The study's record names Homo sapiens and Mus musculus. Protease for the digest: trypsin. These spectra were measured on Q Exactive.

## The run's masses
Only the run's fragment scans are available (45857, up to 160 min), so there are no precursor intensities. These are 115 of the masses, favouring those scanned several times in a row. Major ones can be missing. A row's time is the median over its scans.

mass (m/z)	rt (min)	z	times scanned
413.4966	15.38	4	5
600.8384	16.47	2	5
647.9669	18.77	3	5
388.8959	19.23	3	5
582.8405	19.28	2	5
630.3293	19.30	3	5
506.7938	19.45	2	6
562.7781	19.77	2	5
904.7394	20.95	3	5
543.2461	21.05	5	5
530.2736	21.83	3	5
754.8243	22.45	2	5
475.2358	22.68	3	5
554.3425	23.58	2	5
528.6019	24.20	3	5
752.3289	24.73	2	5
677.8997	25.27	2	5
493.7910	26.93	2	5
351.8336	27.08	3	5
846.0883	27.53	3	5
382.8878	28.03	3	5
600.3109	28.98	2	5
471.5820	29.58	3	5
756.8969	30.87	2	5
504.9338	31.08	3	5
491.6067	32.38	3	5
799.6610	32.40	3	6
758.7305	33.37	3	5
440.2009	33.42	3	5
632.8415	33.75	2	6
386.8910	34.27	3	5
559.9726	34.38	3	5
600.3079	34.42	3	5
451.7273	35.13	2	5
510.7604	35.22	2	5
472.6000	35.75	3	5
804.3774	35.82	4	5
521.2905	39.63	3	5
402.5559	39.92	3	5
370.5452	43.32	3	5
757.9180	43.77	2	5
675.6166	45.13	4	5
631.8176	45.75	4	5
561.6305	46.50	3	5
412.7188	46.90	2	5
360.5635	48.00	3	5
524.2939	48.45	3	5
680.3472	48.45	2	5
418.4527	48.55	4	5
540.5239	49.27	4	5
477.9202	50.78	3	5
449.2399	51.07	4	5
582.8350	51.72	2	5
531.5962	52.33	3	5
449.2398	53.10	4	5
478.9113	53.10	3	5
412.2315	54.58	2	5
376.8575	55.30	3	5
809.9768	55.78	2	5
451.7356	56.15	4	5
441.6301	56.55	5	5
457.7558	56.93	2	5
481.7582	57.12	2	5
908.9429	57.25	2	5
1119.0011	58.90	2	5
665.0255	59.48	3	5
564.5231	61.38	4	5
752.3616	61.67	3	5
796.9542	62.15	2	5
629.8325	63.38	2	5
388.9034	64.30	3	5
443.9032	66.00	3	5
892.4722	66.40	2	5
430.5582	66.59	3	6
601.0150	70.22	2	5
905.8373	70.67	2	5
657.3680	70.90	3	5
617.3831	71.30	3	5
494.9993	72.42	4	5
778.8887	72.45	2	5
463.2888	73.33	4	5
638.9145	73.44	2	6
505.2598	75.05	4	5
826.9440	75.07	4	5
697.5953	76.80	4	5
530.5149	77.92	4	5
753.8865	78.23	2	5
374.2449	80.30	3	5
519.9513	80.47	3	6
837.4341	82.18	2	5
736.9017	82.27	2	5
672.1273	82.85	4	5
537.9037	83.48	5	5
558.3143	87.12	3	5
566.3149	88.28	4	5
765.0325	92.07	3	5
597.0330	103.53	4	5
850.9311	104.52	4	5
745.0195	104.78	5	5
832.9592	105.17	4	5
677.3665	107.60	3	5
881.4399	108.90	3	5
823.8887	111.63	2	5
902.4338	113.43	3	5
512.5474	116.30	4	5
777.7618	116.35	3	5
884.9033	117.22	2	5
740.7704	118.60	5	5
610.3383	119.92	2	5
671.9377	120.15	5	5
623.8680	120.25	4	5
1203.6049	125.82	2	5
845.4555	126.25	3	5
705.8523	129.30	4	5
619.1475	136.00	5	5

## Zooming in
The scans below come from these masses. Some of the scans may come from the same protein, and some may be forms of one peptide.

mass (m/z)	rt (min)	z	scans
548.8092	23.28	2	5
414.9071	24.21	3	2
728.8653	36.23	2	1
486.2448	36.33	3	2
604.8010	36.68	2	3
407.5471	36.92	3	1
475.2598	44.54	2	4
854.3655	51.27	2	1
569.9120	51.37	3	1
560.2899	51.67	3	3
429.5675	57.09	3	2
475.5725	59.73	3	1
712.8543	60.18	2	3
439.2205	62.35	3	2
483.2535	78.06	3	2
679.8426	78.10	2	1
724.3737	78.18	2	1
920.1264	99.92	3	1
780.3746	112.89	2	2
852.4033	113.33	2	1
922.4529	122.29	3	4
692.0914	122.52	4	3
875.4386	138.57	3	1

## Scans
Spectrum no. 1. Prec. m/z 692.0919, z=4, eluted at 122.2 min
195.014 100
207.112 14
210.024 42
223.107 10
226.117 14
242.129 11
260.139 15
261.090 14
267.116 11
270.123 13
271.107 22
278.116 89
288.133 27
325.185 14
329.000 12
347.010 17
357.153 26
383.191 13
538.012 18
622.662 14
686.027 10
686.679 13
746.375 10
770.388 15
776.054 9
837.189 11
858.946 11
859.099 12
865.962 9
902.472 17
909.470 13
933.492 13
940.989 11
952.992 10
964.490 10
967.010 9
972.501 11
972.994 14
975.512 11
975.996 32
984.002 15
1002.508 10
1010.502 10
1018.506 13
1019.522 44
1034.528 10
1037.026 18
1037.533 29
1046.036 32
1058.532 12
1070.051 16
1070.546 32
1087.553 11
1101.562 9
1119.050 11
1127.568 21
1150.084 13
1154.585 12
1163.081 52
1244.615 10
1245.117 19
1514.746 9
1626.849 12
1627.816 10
Ranking:
  WTSPQVIKETHKPLGDWSYAYMQ	probable
From: Delta-1-pyrroline-5-carboxylate dehydrogenase, mitochondrial (ALDH4A1, P30038)
Identified fragments: 278.12 -> y2, 288.13 -> b2, 909.47 -> b16++, 1002.51 -> b17++, 1046.04 -> b18++, 1127.57 -> b19++, 1163.08 -> b20++, 1244.62 -> b21++, 261.09 -> y2-NH3, 270.12 -> b2-H2O, 357.15 -> b3-H2O, 1037.03 -> b18-H2O++, 1037.53 -> b18-NH3++, 1119.05 -> b19-NH3++, 1154.59 -> b20-NH3++, 260.14 -> a2, 325.19 -> internal PQV, 383.19 -> internal PLGD, 1245.12 -> b21++ isotope

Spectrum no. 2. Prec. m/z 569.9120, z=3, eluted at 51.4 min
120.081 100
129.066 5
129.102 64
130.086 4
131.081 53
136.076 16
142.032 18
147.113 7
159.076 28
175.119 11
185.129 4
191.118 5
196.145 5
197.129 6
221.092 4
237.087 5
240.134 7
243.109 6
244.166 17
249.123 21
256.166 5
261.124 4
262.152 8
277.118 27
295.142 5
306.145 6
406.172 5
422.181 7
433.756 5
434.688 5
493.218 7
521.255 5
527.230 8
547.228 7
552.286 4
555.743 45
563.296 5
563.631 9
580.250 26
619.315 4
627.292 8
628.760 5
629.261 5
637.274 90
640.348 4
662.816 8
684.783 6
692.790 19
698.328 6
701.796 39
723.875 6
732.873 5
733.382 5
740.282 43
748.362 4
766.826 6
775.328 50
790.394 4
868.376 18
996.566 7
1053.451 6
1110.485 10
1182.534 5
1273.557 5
Ranking:
  SAFEYGGQKC[+57.0215]SAC[+57.0215]SR	confident
From: Delta-1-pyrroline-5-carboxylate dehydrogenase, mitochondrial (ALDH4A1, P30038)
Identified fragments: 175.12 -> y1, 262.15 -> y2, 422.18 -> y3, 493.22 -> y4, 580.25 -> y5, 740.28 -> y6, 868.38 -> y7, 434.69 -> y7++, 1053.45 -> y9, 527.23 -> y9++, 1110.49 -> y10, 555.74 -> y10++, 637.27 -> y11++, 701.80 -> y12++, 775.33 -> y13++, 159.08 -> b2, 306.15 -> b3, 547.23 -> y10-NH3++, 628.76 -> y11-NH3++, 692.79 -> y12-H2O++, 131.08 -> a2, 221.09 -> internal YG, 243.11 -> internal GGQ, 249.12 -> internal FE-CO, 277.12 -> internal FE, 406.17 -> internal YGGQ, 120.08 -> Imm-F, 136.08 -> Imm-Y, 629.26 -> y11-NH3++ isotope

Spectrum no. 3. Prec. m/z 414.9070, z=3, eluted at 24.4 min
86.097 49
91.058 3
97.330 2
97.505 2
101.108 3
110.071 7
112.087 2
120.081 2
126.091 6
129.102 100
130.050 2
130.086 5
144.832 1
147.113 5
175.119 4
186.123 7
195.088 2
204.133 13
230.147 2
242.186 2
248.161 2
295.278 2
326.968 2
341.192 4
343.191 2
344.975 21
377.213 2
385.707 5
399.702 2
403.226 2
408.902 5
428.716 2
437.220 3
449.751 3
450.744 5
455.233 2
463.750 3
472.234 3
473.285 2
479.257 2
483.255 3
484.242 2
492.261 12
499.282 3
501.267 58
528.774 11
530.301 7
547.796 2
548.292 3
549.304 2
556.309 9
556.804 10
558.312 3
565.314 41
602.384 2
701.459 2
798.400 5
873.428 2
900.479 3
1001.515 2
Ranking:
  IKTFRQQHGK	confident
From: Citrate synthase, mitochondrial (CS, O75390)
Identified fragments: 147.11 -> y1, 204.13 -> y2, 341.19 -> y3, 377.21 -> y6++, 900.48 -> y7, 450.74 -> y7++, 1001.52 -> y8, 501.27 -> y8++, 565.31 -> y9++, 242.19 -> b2, 129.10 -> y1-H2O, 130.09 -> y1-NH3, 186.12 -> y2-H2O, 492.26 -> y8-H2O++, 556.31 -> y9-H2O++, 556.80 -> y9-NH3++, 408.90 -> parent-H2O+++, 195.09 -> internal HG, 230.15 -> internal KT, 86.10 -> Imm-L/I, 101.11 -> Imm-K, 110.07 -> Imm-H, 112.09 -> Imm-R-NH3, 120.08 -> Imm-F

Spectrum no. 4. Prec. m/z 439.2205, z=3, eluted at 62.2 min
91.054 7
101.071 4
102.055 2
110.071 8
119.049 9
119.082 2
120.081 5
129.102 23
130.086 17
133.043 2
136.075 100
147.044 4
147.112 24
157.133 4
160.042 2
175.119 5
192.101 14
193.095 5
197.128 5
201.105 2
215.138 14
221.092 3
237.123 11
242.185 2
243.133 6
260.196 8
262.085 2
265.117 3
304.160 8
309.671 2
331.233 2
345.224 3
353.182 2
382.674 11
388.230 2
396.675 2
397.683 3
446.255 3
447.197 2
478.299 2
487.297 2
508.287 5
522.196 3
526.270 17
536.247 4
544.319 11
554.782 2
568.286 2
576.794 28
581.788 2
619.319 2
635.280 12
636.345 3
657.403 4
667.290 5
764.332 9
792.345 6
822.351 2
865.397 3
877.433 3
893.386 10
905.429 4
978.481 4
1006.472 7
Ranking:
  YTC[+57.0215]QREFALK	confident
From: Citrate synthase, mitochondrial (CS, O75390)
Identified fragments: 147.11 -> y1, 260.20 -> y2, 331.23 -> y3, 478.30 -> y4, 446.26 -> y7++, 526.27 -> y8++, 576.79 -> y9++, 265.12 -> b2, 129.10 -> y1-H2O, 130.09 -> y1-NH3, 242.19 -> y2-H2O, 568.29 -> y9-NH3++, 237.12 -> a2, 262.09 -> internal TC[+57.0215], 101.07 -> Imm-Q, 102.06 -> Imm-E, 120.08 -> Imm-F, 133.04 -> Imm-C(cam), 136.08 -> Imm-Y

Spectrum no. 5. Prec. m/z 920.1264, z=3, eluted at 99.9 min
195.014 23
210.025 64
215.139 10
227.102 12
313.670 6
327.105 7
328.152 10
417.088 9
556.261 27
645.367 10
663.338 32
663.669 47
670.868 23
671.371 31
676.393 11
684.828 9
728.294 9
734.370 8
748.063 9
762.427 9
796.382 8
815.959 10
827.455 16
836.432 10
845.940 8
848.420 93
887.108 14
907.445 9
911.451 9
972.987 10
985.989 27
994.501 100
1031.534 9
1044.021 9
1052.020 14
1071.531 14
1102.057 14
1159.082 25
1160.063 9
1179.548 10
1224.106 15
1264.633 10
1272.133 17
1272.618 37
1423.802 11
Ranking:
  TLPETLDPAEYNISPETRRAQAER picked at isotope +1	possible
From: NADH dehydrogenase [ubiquinone] 1 beta subcomplex subunit 4 (NDUFB4, O95168), if the peptide is right
Identified fragments: 845.94 -> y14++, 994.50 -> y17++, 1052.02 -> y18++, 1159.08 -> y20++, 1272.13 -> y22++, 848.42 -> y22+++, 215.14 -> b2, 985.99 -> y17-NH3++, 328.15 -> internal PET, 556.26 -> internal PETLD

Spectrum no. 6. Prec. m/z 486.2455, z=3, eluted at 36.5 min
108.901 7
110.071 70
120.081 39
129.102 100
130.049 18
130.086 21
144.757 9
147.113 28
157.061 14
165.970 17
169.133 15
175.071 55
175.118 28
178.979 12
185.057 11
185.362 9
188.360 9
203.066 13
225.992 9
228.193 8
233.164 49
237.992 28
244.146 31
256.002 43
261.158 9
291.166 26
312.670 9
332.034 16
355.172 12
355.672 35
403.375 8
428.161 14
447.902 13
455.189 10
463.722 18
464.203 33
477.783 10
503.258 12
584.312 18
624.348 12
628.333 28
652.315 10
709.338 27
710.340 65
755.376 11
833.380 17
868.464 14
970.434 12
Ranking:
  DSSGNKIMHPVSGK	confident
From: ADP-ribose pyrophosphatase, mitochondrial (NUDT9, Q9BW91)
Identified fragments: 147.11 -> y1, 291.17 -> y3, 244.15 -> y5++, 624.35 -> y6, 755.38 -> y7, 868.46 -> y8, 584.31 -> y11++, 447.90 -> y13+++, 203.07 -> b2, 833.38 -> b8, 970.43 -> b9, 129.10 -> y1-H2O, 130.09 -> y1-NH3, 185.06 -> b2-H2O, 175.07 -> a2, 110.07 -> Imm-H

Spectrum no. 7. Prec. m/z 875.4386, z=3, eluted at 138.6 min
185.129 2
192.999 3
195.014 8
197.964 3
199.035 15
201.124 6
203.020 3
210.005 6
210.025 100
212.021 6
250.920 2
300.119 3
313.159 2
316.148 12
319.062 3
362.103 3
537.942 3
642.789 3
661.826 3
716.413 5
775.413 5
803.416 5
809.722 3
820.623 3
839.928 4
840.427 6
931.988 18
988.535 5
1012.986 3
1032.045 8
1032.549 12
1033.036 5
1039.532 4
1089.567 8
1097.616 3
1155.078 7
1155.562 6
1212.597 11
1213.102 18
Ranking:
  SLDMDSIIAEVKAQYEDIANRSR	probable
From: Keratin, type II cytoskeletal 8 (KRT8, P05787) (or a close relative)
Identified fragments: 716.41 -> y6, 661.83 -> y11++, 775.41 -> y13++, 839.93 -> y14++, 931.99 -> y16++, 988.54 -> y17++, 1032.05 -> y18++, 1089.57 -> y19++, 1155.08 -> y20++, 1212.60 -> y21++, 201.12 -> b2, 316.15 -> b3, 362.10 -> internal DMD, 840.43 -> y14++ isotope, 1032.55 -> y18++ isotope, 1213.10 -> y21++ isotope

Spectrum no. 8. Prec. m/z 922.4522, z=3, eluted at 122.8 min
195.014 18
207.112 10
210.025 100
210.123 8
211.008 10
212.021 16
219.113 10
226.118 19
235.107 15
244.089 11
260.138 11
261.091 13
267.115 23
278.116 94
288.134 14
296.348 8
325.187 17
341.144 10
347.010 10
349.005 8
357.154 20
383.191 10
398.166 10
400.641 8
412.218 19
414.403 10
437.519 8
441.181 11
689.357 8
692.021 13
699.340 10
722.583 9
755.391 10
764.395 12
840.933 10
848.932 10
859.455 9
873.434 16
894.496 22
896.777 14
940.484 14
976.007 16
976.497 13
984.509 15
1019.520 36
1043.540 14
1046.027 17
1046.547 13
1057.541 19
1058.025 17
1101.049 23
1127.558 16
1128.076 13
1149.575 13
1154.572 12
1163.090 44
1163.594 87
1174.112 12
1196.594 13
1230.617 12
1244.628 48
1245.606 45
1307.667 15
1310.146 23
The same neutral mass as scan 1, at another charge. The peaks in common include that scan's b2, b18++, b19++, b20++, b21++ and y2.
Ranking:
  WTSPQVIKETHKPLGDWSYAYMQ	probable
From: Delta-1-pyrroline-5-carboxylate dehydrogenase, mitochondrial (ALDH4A1, P30038)
Identified fragments: 278.12 -> y2, 441.18 -> y3, 288.13 -> b2, 699.34 -> b6, 1307.67 -> b11, 1046.03 -> b18++, 1127.56 -> b19++, 1163.09 -> b20++, 1244.63 -> b21++, 1310.15 -> b22++, 261.09 -> y2-NH3, 1230.62 -> y21-H2O++, 357.15 -> b3-H2O, 1154.57 -> b20-NH3++, 260.14 -> a2, 325.19 -> internal PQV, 383.19 -> internal PLGD, 412.22 -> internal SPQV, 1163.59 -> b20++ isotope

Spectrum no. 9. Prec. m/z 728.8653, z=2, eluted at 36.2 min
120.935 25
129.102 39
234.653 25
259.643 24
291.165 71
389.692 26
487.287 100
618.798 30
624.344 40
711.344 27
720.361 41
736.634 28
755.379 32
Same neutral mass as scan 6, at another charge and at about the same time. Recurring here: scan 6's y3, y6 and y7.
Ranking:
  DSSGNKIMHPVSGK	probable
From: ADP-ribose pyrophosphatase, mitochondrial (NUDT9, Q9BW91)
Identified fragments: 291.17 -> y3, 487.29 -> y5, 624.34 -> y6, 755.38 -> y7, 129.10 -> y1-H2O, 618.80 -> b12-NH3++, 720.36 -> parent-NH3++

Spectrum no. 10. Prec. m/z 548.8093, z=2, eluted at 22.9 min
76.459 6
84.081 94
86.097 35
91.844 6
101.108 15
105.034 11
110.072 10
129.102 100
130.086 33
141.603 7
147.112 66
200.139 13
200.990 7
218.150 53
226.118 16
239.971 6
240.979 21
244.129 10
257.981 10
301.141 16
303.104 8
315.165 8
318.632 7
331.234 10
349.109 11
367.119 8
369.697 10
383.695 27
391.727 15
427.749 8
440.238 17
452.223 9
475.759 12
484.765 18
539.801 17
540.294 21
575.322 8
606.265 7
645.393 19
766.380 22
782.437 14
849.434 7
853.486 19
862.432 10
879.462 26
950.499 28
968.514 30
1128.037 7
Ranking:
  KDAHSNLLAK	confident
From: Protein NipSnap homolog 2 (NIPSNAP2, O75323)
Identified fragments: 147.11 -> y1, 218.15 -> y2, 331.23 -> y3, 645.39 -> y6, 782.44 -> y7, 391.73 -> y7++, 853.49 -> y8, 968.51 -> y9, 484.77 -> y9++, 244.13 -> b2, 315.17 -> b3, 452.22 -> b4, 766.38 -> b7, 383.70 -> b7++, 879.46 -> b8, 440.24 -> b8++, 950.50 -> b9, 475.76 -> b9++, 129.10 -> y1-H2O, 130.09 -> y1-NH3, 200.14 -> y2-H2O, 226.12 -> b2-H2O, 862.43 -> b8-NH3, 101.11 -> a1, 539.80 -> parent-H2O++, 540.29 -> parent-NH3++, 84.08 -> Imm-K-NH3, 86.10 -> Imm-L/I, 110.07 -> Imm-H

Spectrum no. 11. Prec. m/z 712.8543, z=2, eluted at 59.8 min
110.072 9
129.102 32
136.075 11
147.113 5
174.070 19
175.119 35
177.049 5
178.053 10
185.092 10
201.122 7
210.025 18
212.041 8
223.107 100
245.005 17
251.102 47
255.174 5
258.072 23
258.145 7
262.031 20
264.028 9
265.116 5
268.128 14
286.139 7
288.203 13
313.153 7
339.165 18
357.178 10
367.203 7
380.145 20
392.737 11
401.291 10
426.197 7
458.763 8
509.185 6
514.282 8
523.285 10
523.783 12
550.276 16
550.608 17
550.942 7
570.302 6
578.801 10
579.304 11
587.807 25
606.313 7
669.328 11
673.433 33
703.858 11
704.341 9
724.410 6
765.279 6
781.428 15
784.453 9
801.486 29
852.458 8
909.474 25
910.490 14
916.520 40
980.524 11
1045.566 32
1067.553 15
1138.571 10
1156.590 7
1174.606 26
Ranking:
  SYEEDQGSKLIR	confident
From: HIG1 domain family member 1A, mitochondrial (HIGD1A, Q9Y241)
Identified fragments: 175.12 -> y1, 288.20 -> y2, 401.29 -> y3, 673.43 -> y6, 801.49 -> y7, 916.52 -> y8, 458.76 -> y8++, 1045.57 -> y9, 523.29 -> y9++, 1174.61 -> y10, 587.81 -> y10++, 251.10 -> b2, 380.15 -> b3, 509.19 -> b4, 392.74 -> y7-NH3++, 514.28 -> y9-H2O++, 1156.59 -> y10-H2O, 578.80 -> y10-H2O++, 223.11 -> a2, 704.34 -> parent-NH3++, 136.08 -> Imm-Y, 523.78 -> y9++ isotope, 579.30 -> y10-H2O++ isotope

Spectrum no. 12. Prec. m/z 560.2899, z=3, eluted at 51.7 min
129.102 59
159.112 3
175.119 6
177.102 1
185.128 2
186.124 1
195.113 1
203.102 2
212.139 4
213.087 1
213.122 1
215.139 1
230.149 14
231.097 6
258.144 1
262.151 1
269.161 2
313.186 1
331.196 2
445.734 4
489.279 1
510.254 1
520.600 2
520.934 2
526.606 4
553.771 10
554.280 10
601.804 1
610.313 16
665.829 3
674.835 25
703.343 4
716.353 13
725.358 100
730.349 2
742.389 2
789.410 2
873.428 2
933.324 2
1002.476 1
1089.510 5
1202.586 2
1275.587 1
Ranking:
  TKTEISEMNRNISR	confident
From: Keratin, type II cytoskeletal 8 (KRT8, P05787) (or a close relative)
Identified fragments: 175.12 -> y1, 262.15 -> y2, 489.28 -> y4, 445.73 -> y7++, 510.25 -> y8++, 553.77 -> y9++, 610.31 -> y10++, 674.84 -> y11++, 725.36 -> y12++, 526.61 -> y13+++, 230.15 -> b2, 331.20 -> b3, 742.39 -> y6-NH3, 873.43 -> y7-NH3, 1002.48 -> y8-NH3, 1089.51 -> y9-NH3, 1202.59 -> y10-NH3, 601.80 -> y10-NH3++, 665.83 -> y11-H2O++, 716.35 -> y12-H2O++, 212.14 -> b2-H2O, 213.12 -> b2-NH3, 313.19 -> b3-H2O, 554.28 -> parent-H2O+++, 203.10 -> internal TE-CO, 213.09 -> internal TE-H2O, 231.10 -> internal TE

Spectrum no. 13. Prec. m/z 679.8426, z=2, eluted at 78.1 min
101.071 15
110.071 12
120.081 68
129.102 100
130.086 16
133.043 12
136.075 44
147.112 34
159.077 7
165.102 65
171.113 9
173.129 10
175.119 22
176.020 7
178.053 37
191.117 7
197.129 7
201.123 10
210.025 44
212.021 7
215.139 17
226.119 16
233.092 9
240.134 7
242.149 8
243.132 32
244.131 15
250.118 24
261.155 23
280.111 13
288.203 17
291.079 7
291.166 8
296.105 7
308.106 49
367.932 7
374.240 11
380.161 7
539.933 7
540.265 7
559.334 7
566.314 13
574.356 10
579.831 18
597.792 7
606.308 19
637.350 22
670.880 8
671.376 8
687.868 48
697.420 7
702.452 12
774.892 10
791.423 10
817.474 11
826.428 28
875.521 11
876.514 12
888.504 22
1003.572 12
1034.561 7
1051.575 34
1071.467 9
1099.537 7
Ranking:
  FC[+57.0215]YADKSLLNK	confident
From: Delta-1-pyrroline-5-carboxylate dehydrogenase, mitochondrial (ALDH4A1, P30038)
Identified fragments: 147.11 -> y1, 261.16 -> y2, 374.24 -> y3, 574.36 -> y5, 702.45 -> y6, 817.47 -> y7, 888.50 -> y8, 1051.58 -> y9, 606.31 -> y10++, 308.11 -> b2, 129.10 -> y1-H2O, 130.09 -> y1-NH3, 244.13 -> y2-NH3, 1034.56 -> y9-NH3, 280.11 -> a2, 120.08 -> Imm-F, 133.04 -> Imm-C(cam), 136.08 -> Imm-Y

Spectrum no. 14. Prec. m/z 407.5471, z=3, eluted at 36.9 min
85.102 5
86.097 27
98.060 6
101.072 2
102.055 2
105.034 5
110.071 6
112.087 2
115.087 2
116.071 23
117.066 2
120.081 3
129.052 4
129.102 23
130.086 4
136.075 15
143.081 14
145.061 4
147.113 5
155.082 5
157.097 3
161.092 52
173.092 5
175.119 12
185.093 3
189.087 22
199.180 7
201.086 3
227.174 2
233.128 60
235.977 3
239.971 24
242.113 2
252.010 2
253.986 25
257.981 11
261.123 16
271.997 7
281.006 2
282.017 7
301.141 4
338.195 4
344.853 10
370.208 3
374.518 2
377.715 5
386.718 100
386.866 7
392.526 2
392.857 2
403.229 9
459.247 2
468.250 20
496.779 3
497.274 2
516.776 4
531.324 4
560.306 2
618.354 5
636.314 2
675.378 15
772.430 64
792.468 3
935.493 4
Ranking:
  TSPYPGSKVER	confident
From: ADP-ribose pyrophosphatase, mitochondrial (NUDT9, Q9BW91)
Identified fragments: 175.12 -> y1, 403.23 -> y3, 531.32 -> y4, 618.35 -> y5, 675.38 -> y6, 338.20 -> y6++, 772.43 -> y7, 386.72 -> y7++, 935.49 -> y8, 468.25 -> y8++, 516.78 -> y9++, 344.85 -> y9+++, 189.09 -> b2, 377.72 -> y7-H2O++, 161.09 -> a2, 117.07 -> internal GS-CO, 145.06 -> internal GS, 155.08 -> internal PG, 157.10 -> internal SP-CO, 185.09 -> internal SP, 233.13 -> internal PY-CO, 242.11 -> internal PGS, 261.12 -> internal PY, 370.21 -> internal PGSK, 102.06 -> Imm-E, 112.09 -> Imm-R-NH3, 136.08 -> Imm-Y

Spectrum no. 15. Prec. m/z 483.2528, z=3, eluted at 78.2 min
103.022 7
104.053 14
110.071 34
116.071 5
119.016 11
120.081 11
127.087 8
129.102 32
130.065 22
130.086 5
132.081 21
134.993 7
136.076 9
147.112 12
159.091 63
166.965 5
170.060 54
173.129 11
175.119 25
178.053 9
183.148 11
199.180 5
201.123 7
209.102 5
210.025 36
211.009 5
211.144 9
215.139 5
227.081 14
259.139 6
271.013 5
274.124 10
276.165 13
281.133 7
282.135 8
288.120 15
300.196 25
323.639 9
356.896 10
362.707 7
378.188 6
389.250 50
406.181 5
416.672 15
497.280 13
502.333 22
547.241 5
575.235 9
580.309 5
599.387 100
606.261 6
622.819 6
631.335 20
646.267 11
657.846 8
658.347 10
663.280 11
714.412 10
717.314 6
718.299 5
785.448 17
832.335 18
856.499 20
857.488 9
Ranking:
  WGPNHAADPIITR	confident
From: ADP-ribose pyrophosphatase, mitochondrial (NUDT9, Q9BW91)
Identified fragments: 175.12 -> y1, 276.17 -> y2, 389.25 -> y3, 502.33 -> y4, 599.39 -> y5, 300.20 -> y5++, 714.41 -> y6, 785.45 -> y7, 497.28 -> y9++, 631.34 -> y12++, 259.14 -> y2-NH3, 622.82 -> y12-NH3++, 575.24 -> b5-NH3, 288.12 -> b5-NH3++, 646.27 -> b6-NH3, 323.64 -> b6-NH3++, 717.31 -> b7-NH3, 832.34 -> b8-NH3, 416.67 -> b8-NH3++, 183.15 -> internal PI-CO, 209.10 -> internal HA, 211.14 -> internal PI, 215.14 -> internal IT, 406.18 -> internal GPNH, 606.26 -> internal PNHAAD, 110.07 -> Imm-H, 159.09 -> Imm-W

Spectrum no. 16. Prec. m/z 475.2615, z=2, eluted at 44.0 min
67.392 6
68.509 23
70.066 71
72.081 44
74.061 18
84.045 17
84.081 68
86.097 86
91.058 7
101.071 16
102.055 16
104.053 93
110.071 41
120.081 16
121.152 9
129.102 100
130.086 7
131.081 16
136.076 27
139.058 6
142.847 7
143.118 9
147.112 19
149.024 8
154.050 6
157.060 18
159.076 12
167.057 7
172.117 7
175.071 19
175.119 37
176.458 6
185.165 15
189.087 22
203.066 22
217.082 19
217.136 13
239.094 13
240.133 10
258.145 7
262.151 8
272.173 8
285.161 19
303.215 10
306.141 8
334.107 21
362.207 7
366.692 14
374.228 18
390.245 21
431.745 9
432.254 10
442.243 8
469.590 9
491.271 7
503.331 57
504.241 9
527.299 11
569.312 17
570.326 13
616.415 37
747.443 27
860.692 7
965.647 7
Ranking:
  SDMLLSRK	confident
From: Protein NipSnap homolog 2 (NIPSNAP2, O75323)
Identified fragments: 147.11 -> y1, 303.22 -> y2, 390.25 -> y3, 503.33 -> y4, 616.42 -> y5, 747.44 -> y6, 374.23 -> y6++, 431.75 -> y7++, 203.07 -> b2, 334.11 -> b3, 129.10 -> y1-H2O, 130.09 -> y1-NH3, 175.07 -> a2, 84.08 -> Imm-K-NH3, 86.10 -> Imm-L/I, 104.05 -> Imm-M

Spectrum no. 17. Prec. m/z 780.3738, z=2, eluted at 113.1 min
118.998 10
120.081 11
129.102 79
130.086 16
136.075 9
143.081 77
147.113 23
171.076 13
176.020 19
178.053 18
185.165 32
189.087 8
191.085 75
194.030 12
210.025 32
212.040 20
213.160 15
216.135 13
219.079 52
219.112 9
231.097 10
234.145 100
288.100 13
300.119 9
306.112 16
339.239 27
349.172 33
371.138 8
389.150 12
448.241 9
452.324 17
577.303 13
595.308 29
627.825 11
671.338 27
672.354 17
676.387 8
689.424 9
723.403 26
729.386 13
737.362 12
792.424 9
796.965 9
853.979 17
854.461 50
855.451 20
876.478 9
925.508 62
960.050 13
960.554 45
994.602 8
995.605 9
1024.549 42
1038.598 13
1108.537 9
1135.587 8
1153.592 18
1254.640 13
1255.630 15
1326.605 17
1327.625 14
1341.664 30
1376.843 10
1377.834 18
Ranking:
  SMSTEGLMKFVDSK	confident
From: Citrate synthase, mitochondrial (CS, O75390)
Identified fragments: 147.11 -> y1, 234.15 -> y2, 349.17 -> y3, 448.24 -> y4, 595.31 -> y5, 723.40 -> y6, 1024.55 -> y9, 1153.59 -> y10, 577.30 -> y10++, 1254.64 -> y11, 627.83 -> y11++, 1341.66 -> y12, 671.34 -> y12++, 219.08 -> b2, 306.11 -> b3, 1326.61 -> b12, 129.10 -> y1-H2O, 130.09 -> y1-NH3, 216.14 -> y2-H2O, 1135.59 -> y10-H2O, 288.10 -> b3-H2O, 389.15 -> b4-H2O, 191.09 -> a2, 171.08 -> internal ST-H2O, 189.09 -> internal ST, 231.10 -> internal TE, 120.08 -> Imm-F

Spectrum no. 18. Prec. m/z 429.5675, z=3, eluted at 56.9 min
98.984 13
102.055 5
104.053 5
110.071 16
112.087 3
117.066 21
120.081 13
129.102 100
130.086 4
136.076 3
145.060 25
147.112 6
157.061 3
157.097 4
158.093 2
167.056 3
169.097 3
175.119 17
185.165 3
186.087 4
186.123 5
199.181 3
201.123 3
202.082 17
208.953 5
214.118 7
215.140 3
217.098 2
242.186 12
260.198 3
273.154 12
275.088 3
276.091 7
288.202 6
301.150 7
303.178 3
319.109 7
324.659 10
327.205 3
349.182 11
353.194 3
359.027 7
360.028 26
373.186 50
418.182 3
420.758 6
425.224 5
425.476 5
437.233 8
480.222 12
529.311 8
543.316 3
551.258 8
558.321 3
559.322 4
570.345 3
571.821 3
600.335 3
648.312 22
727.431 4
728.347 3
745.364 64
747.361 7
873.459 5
Ranking:
  SGGVIKPPAMSSR	confident
From: Dimethyladenosine transferase 2, mitochondrial (TFB2M, Q9H5Q4)
Identified fragments: 175.12 -> y1, 349.18 -> y3, 480.22 -> y4, 551.26 -> y5, 648.31 -> y6, 324.66 -> y6++, 745.36 -> y7, 373.19 -> y7++, 873.46 -> y8, 437.23 -> y8++, 571.82 -> y11++, 600.34 -> y12++, 145.06 -> b2, 202.08 -> b3, 301.15 -> b4, 158.09 -> y1-NH3, 117.07 -> a2, 273.15 -> a4, 129.10 -> internal GV-CO, 157.10 -> internal GV, 169.10 -> internal PA, 214.12 -> internal GGV, 242.19 -> internal IK, 327.21 -> internal GGVI, 104.05 -> Imm-M, 112.09 -> Imm-R-NH3

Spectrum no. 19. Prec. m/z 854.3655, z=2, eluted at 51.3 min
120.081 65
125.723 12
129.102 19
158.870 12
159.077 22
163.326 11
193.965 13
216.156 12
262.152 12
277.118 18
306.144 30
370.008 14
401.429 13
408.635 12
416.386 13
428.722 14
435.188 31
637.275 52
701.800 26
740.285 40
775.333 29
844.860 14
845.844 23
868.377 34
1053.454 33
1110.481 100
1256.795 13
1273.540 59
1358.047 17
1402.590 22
The same neutral mass as scan 2, in a different charge state and at about the same time. The peaks in common include scan 2's y2, y6, y7, y9, y10, y11++, y12++ and y13++.
Ranking:
  SAFEYGGQKC[+57.0215]SAC[+57.0215]SR	confident
From: Delta-1-pyrroline-5-carboxylate dehydrogenase, mitochondrial (ALDH4A1, P30038)
Identified fragments: 262.15 -> y2, 740.29 -> y6, 868.38 -> y7, 1053.45 -> y9, 1110.48 -> y10, 1273.54 -> y11, 637.28 -> y11++, 1402.59 -> y12, 701.80 -> y12++, 775.33 -> y13++, 159.08 -> b2, 306.14 -> b3, 435.19 -> b4, 845.84 -> parent-NH3++, 277.12 -> internal FE, 120.08 -> Imm-F

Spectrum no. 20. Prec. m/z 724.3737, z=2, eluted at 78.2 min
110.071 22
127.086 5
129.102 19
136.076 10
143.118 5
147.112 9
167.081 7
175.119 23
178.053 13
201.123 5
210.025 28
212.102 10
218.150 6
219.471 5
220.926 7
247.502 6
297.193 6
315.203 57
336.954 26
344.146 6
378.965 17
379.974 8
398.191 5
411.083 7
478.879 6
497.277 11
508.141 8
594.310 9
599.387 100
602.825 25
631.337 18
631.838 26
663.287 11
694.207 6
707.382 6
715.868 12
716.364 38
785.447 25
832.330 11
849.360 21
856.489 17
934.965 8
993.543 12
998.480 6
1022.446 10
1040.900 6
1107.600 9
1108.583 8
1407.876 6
The same neutral mass as scan 15, at another charge and at about the same time. Recurring here: scan 15's y1, y5, y7, y9++ and y12++.
Ranking:
  WGPNHAADPIITR	confident
From: ADP-ribose pyrophosphatase, mitochondrial (NUDT9, Q9BW91)
Identified fragments: 175.12 -> y1, 599.39 -> y5, 785.45 -> y7, 856.49 -> y8, 993.54 -> y9, 497.28 -> y9++, 1107.60 -> y10, 602.83 -> y11++, 631.34 -> y12++, 849.36 -> b8, 594.31 -> y11-NH3++, 832.33 -> b8-NH3, 715.87 -> parent-NH3++, 212.10 -> internal PN, 110.07 -> Imm-H, 631.84 -> y12++ isotope

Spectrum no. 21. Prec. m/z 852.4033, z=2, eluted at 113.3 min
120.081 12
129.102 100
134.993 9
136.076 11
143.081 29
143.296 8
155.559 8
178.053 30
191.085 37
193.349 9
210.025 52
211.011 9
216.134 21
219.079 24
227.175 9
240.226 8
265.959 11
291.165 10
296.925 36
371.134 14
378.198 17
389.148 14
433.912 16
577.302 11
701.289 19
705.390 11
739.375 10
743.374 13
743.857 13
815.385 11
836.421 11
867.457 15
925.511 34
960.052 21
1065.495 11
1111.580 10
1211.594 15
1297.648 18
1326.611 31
Compared with scan 17, the neutral mass is about 144.06 Da heavier. Recurring here: scan 17's b2 and b12. Shifted by that mass: scan 17's y1 to 291.17 (y3 here), y2 to 378.20 (y4 here), y5 to 739.38 (y7 here), y6 to 867.46 (y8 here), y10 to 1297.65 (y12 here).
Ranking:
  SMSTEGLMKFVDSKSG	confident
From: Citrate synthase, mitochondrial (CS, O75390)
Identified fragments: 291.17 -> y3, 378.20 -> y4, 739.38 -> y7, 867.46 -> y8, 1111.58 -> y10, 1297.65 -> y12, 743.37 -> y14++, 219.08 -> b2, 1211.59 -> b11, 1326.61 -> b12, 389.15 -> b4-H2O, 191.09 -> a2, 120.08 -> Imm-F

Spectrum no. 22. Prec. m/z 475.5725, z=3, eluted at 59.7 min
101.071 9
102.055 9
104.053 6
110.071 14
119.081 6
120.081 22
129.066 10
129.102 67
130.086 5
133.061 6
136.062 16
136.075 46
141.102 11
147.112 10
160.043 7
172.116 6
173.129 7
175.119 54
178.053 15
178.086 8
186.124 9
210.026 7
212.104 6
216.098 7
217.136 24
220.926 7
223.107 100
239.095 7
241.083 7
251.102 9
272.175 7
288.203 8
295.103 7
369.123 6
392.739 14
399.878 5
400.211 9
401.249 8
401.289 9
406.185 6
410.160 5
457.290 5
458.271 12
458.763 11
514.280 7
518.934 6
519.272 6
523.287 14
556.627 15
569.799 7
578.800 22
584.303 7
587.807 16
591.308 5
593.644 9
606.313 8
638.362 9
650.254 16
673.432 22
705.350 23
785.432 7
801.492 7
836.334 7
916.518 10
The same neutral mass as scan 11, in a different charge state and at about the same time. Recurring here: that scan's y2, y3, y6, y7, y8, y8++, y9++ and y10++.
Ranking:
  SYEEDQGSKLIR	confident
From: HIG1 domain family member 1A, mitochondrial (HIGD1A, Q9Y241)
Identified fragments: 175.12 -> y1, 288.20 -> y2, 401.29 -> y3, 673.43 -> y6, 801.49 -> y7, 401.25 -> y7++, 916.52 -> y8, 458.76 -> y8++, 523.29 -> y9++, 587.81 -> y10++, 251.10 -> b2, 392.74 -> y7-NH3++, 514.28 -> y9-H2O++, 578.80 -> y10-H2O++, 223.11 -> a2, 101.07 -> Imm-Q, 102.06 -> Imm-E, 136.08 -> Imm-Y

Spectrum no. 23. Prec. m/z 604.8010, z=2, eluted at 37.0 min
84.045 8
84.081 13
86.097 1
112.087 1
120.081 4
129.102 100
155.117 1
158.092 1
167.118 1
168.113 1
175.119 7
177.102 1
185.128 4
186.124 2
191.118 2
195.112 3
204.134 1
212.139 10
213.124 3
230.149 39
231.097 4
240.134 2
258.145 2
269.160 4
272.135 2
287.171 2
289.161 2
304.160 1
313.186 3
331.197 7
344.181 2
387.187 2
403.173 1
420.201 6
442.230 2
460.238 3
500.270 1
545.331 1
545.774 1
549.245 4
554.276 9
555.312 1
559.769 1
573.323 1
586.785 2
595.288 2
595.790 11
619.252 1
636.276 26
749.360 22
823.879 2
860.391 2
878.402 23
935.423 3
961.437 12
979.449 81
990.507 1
Compared with scan 12, the neutral mass is about 470.26 Da lighter. The peaks in common include that scan's b2, b3 and y1.
Ranking:
  TKTEISEMNR	confident
From: Keratin, type II cytoskeletal 8 (KRT8, P05787) (or a close relative)
Identified fragments: 175.12 -> y1, 289.16 -> y2, 420.20 -> y3, 549.25 -> y4, 636.28 -> y5, 749.36 -> y6, 878.40 -> y7, 979.45 -> y8, 554.28 -> y9++, 230.15 -> b2, 331.20 -> b3, 460.24 -> b4, 573.32 -> b5, 158.09 -> y1-NH3, 272.14 -> y2-NH3, 403.17 -> y3-NH3, 619.25 -> y5-NH3, 860.39 -> y7-H2O, 961.44 -> y8-H2O, 212.14 -> b2-H2O, 213.12 -> b2-NH3, 313.19 -> b3-H2O, 442.23 -> b4-H2O, 555.31 -> b5-H2O, 545.33 -> a5, 595.79 -> parent-H2O++, 231.10 -> internal TE, 344.18 -> internal TEI, 84.05 -> Imm-E-H2O, 84.08 -> Imm-K-NH3, 86.10 -> Imm-L/I, 112.09 -> Imm-R-NH3

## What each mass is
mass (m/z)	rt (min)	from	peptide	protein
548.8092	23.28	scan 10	KDAHSNLLAK	NIPSNAP2
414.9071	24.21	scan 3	IKTFRQQHGK	CS
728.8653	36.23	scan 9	DSSGNKIMHPVSGK	NUDT9
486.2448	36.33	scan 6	DSSGNKIMHPVSGK	NUDT9
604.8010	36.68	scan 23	TKTEISEMNR	KRT8 (or a close relative)
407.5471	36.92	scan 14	TSPYPGSKVER	NUDT9
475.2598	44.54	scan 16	SDMLLSRK	NIPSNAP2
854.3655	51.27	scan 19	SAFEYGGQKC[+57.0215]SAC[+57.0215]SR	ALDH4A1
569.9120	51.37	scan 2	SAFEYGGQKC[+57.0215]SAC[+57.0215]SR	ALDH4A1
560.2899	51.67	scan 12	TKTEISEMNRNISR	KRT8 (or a close relative)
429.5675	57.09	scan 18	SGGVIKPPAMSSR	TFB2M
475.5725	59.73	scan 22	SYEEDQGSKLIR	HIGD1A
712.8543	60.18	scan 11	SYEEDQGSKLIR	HIGD1A
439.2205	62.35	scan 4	YTC[+57.0215]QREFALK	CS
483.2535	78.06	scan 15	WGPNHAADPIITR	NUDT9
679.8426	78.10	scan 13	FC[+57.0215]YADKSLLNK	ALDH4A1
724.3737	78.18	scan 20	WGPNHAADPIITR	NUDT9
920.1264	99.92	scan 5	TLPETLDPAEYNISPETRRAQAER picked at isotope +1 (uncertain)	NDUFB4, if the peptide is right
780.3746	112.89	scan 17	SMSTEGLMKFVDSK	CS
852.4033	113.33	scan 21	SMSTEGLMKFVDSKSG	CS
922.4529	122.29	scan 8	WTSPQVIKETHKPLGDWSYAYMQ	ALDH4A1
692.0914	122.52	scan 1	WTSPQVIKETHKPLGDWSYAYMQ	ALDH4A1
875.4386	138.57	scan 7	SLDMDSIIAEVKAQYEDIANRSR	KRT8 (or a close relative)

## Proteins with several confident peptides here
- Scans 1, 2, 8, 13 and 19: 3 peptides of Delta-1-pyrroline-5-carboxylate dehydrogenase, mitochondrial (ALDH4A1, P30038). These scans cover residues 94-104, 339-353 and 541-563 of its 563 residues.
- Scans 3, 4, 17 and 21: 4 peptides of Citrate synthase, mitochondrial (CS, O75390). These scans cover residues 48-57, 357-366 and 451-466 of its 466 residues.
- Scans 6, 9, 14, 15 and 20: 3 peptides of ADP-ribose pyrophosphatase, mitochondrial (NUDT9, Q9BW91). These scans cover residues 67-77, 165-177 and 181-194 of its 350 residues.
- Scans 7, 12 and 23: 3 peptides of Keratin, type II cytoskeletal 8 (KRT8, P05787). These scans cover residues 253-275 and 303-316 of its 483 residues.
- Scans 10 and 16: 2 peptides of Protein NipSnap homolog 2 (NIPSNAP2, O75323). These scans cover residues 58-67 and 158-165 of its 286 residues.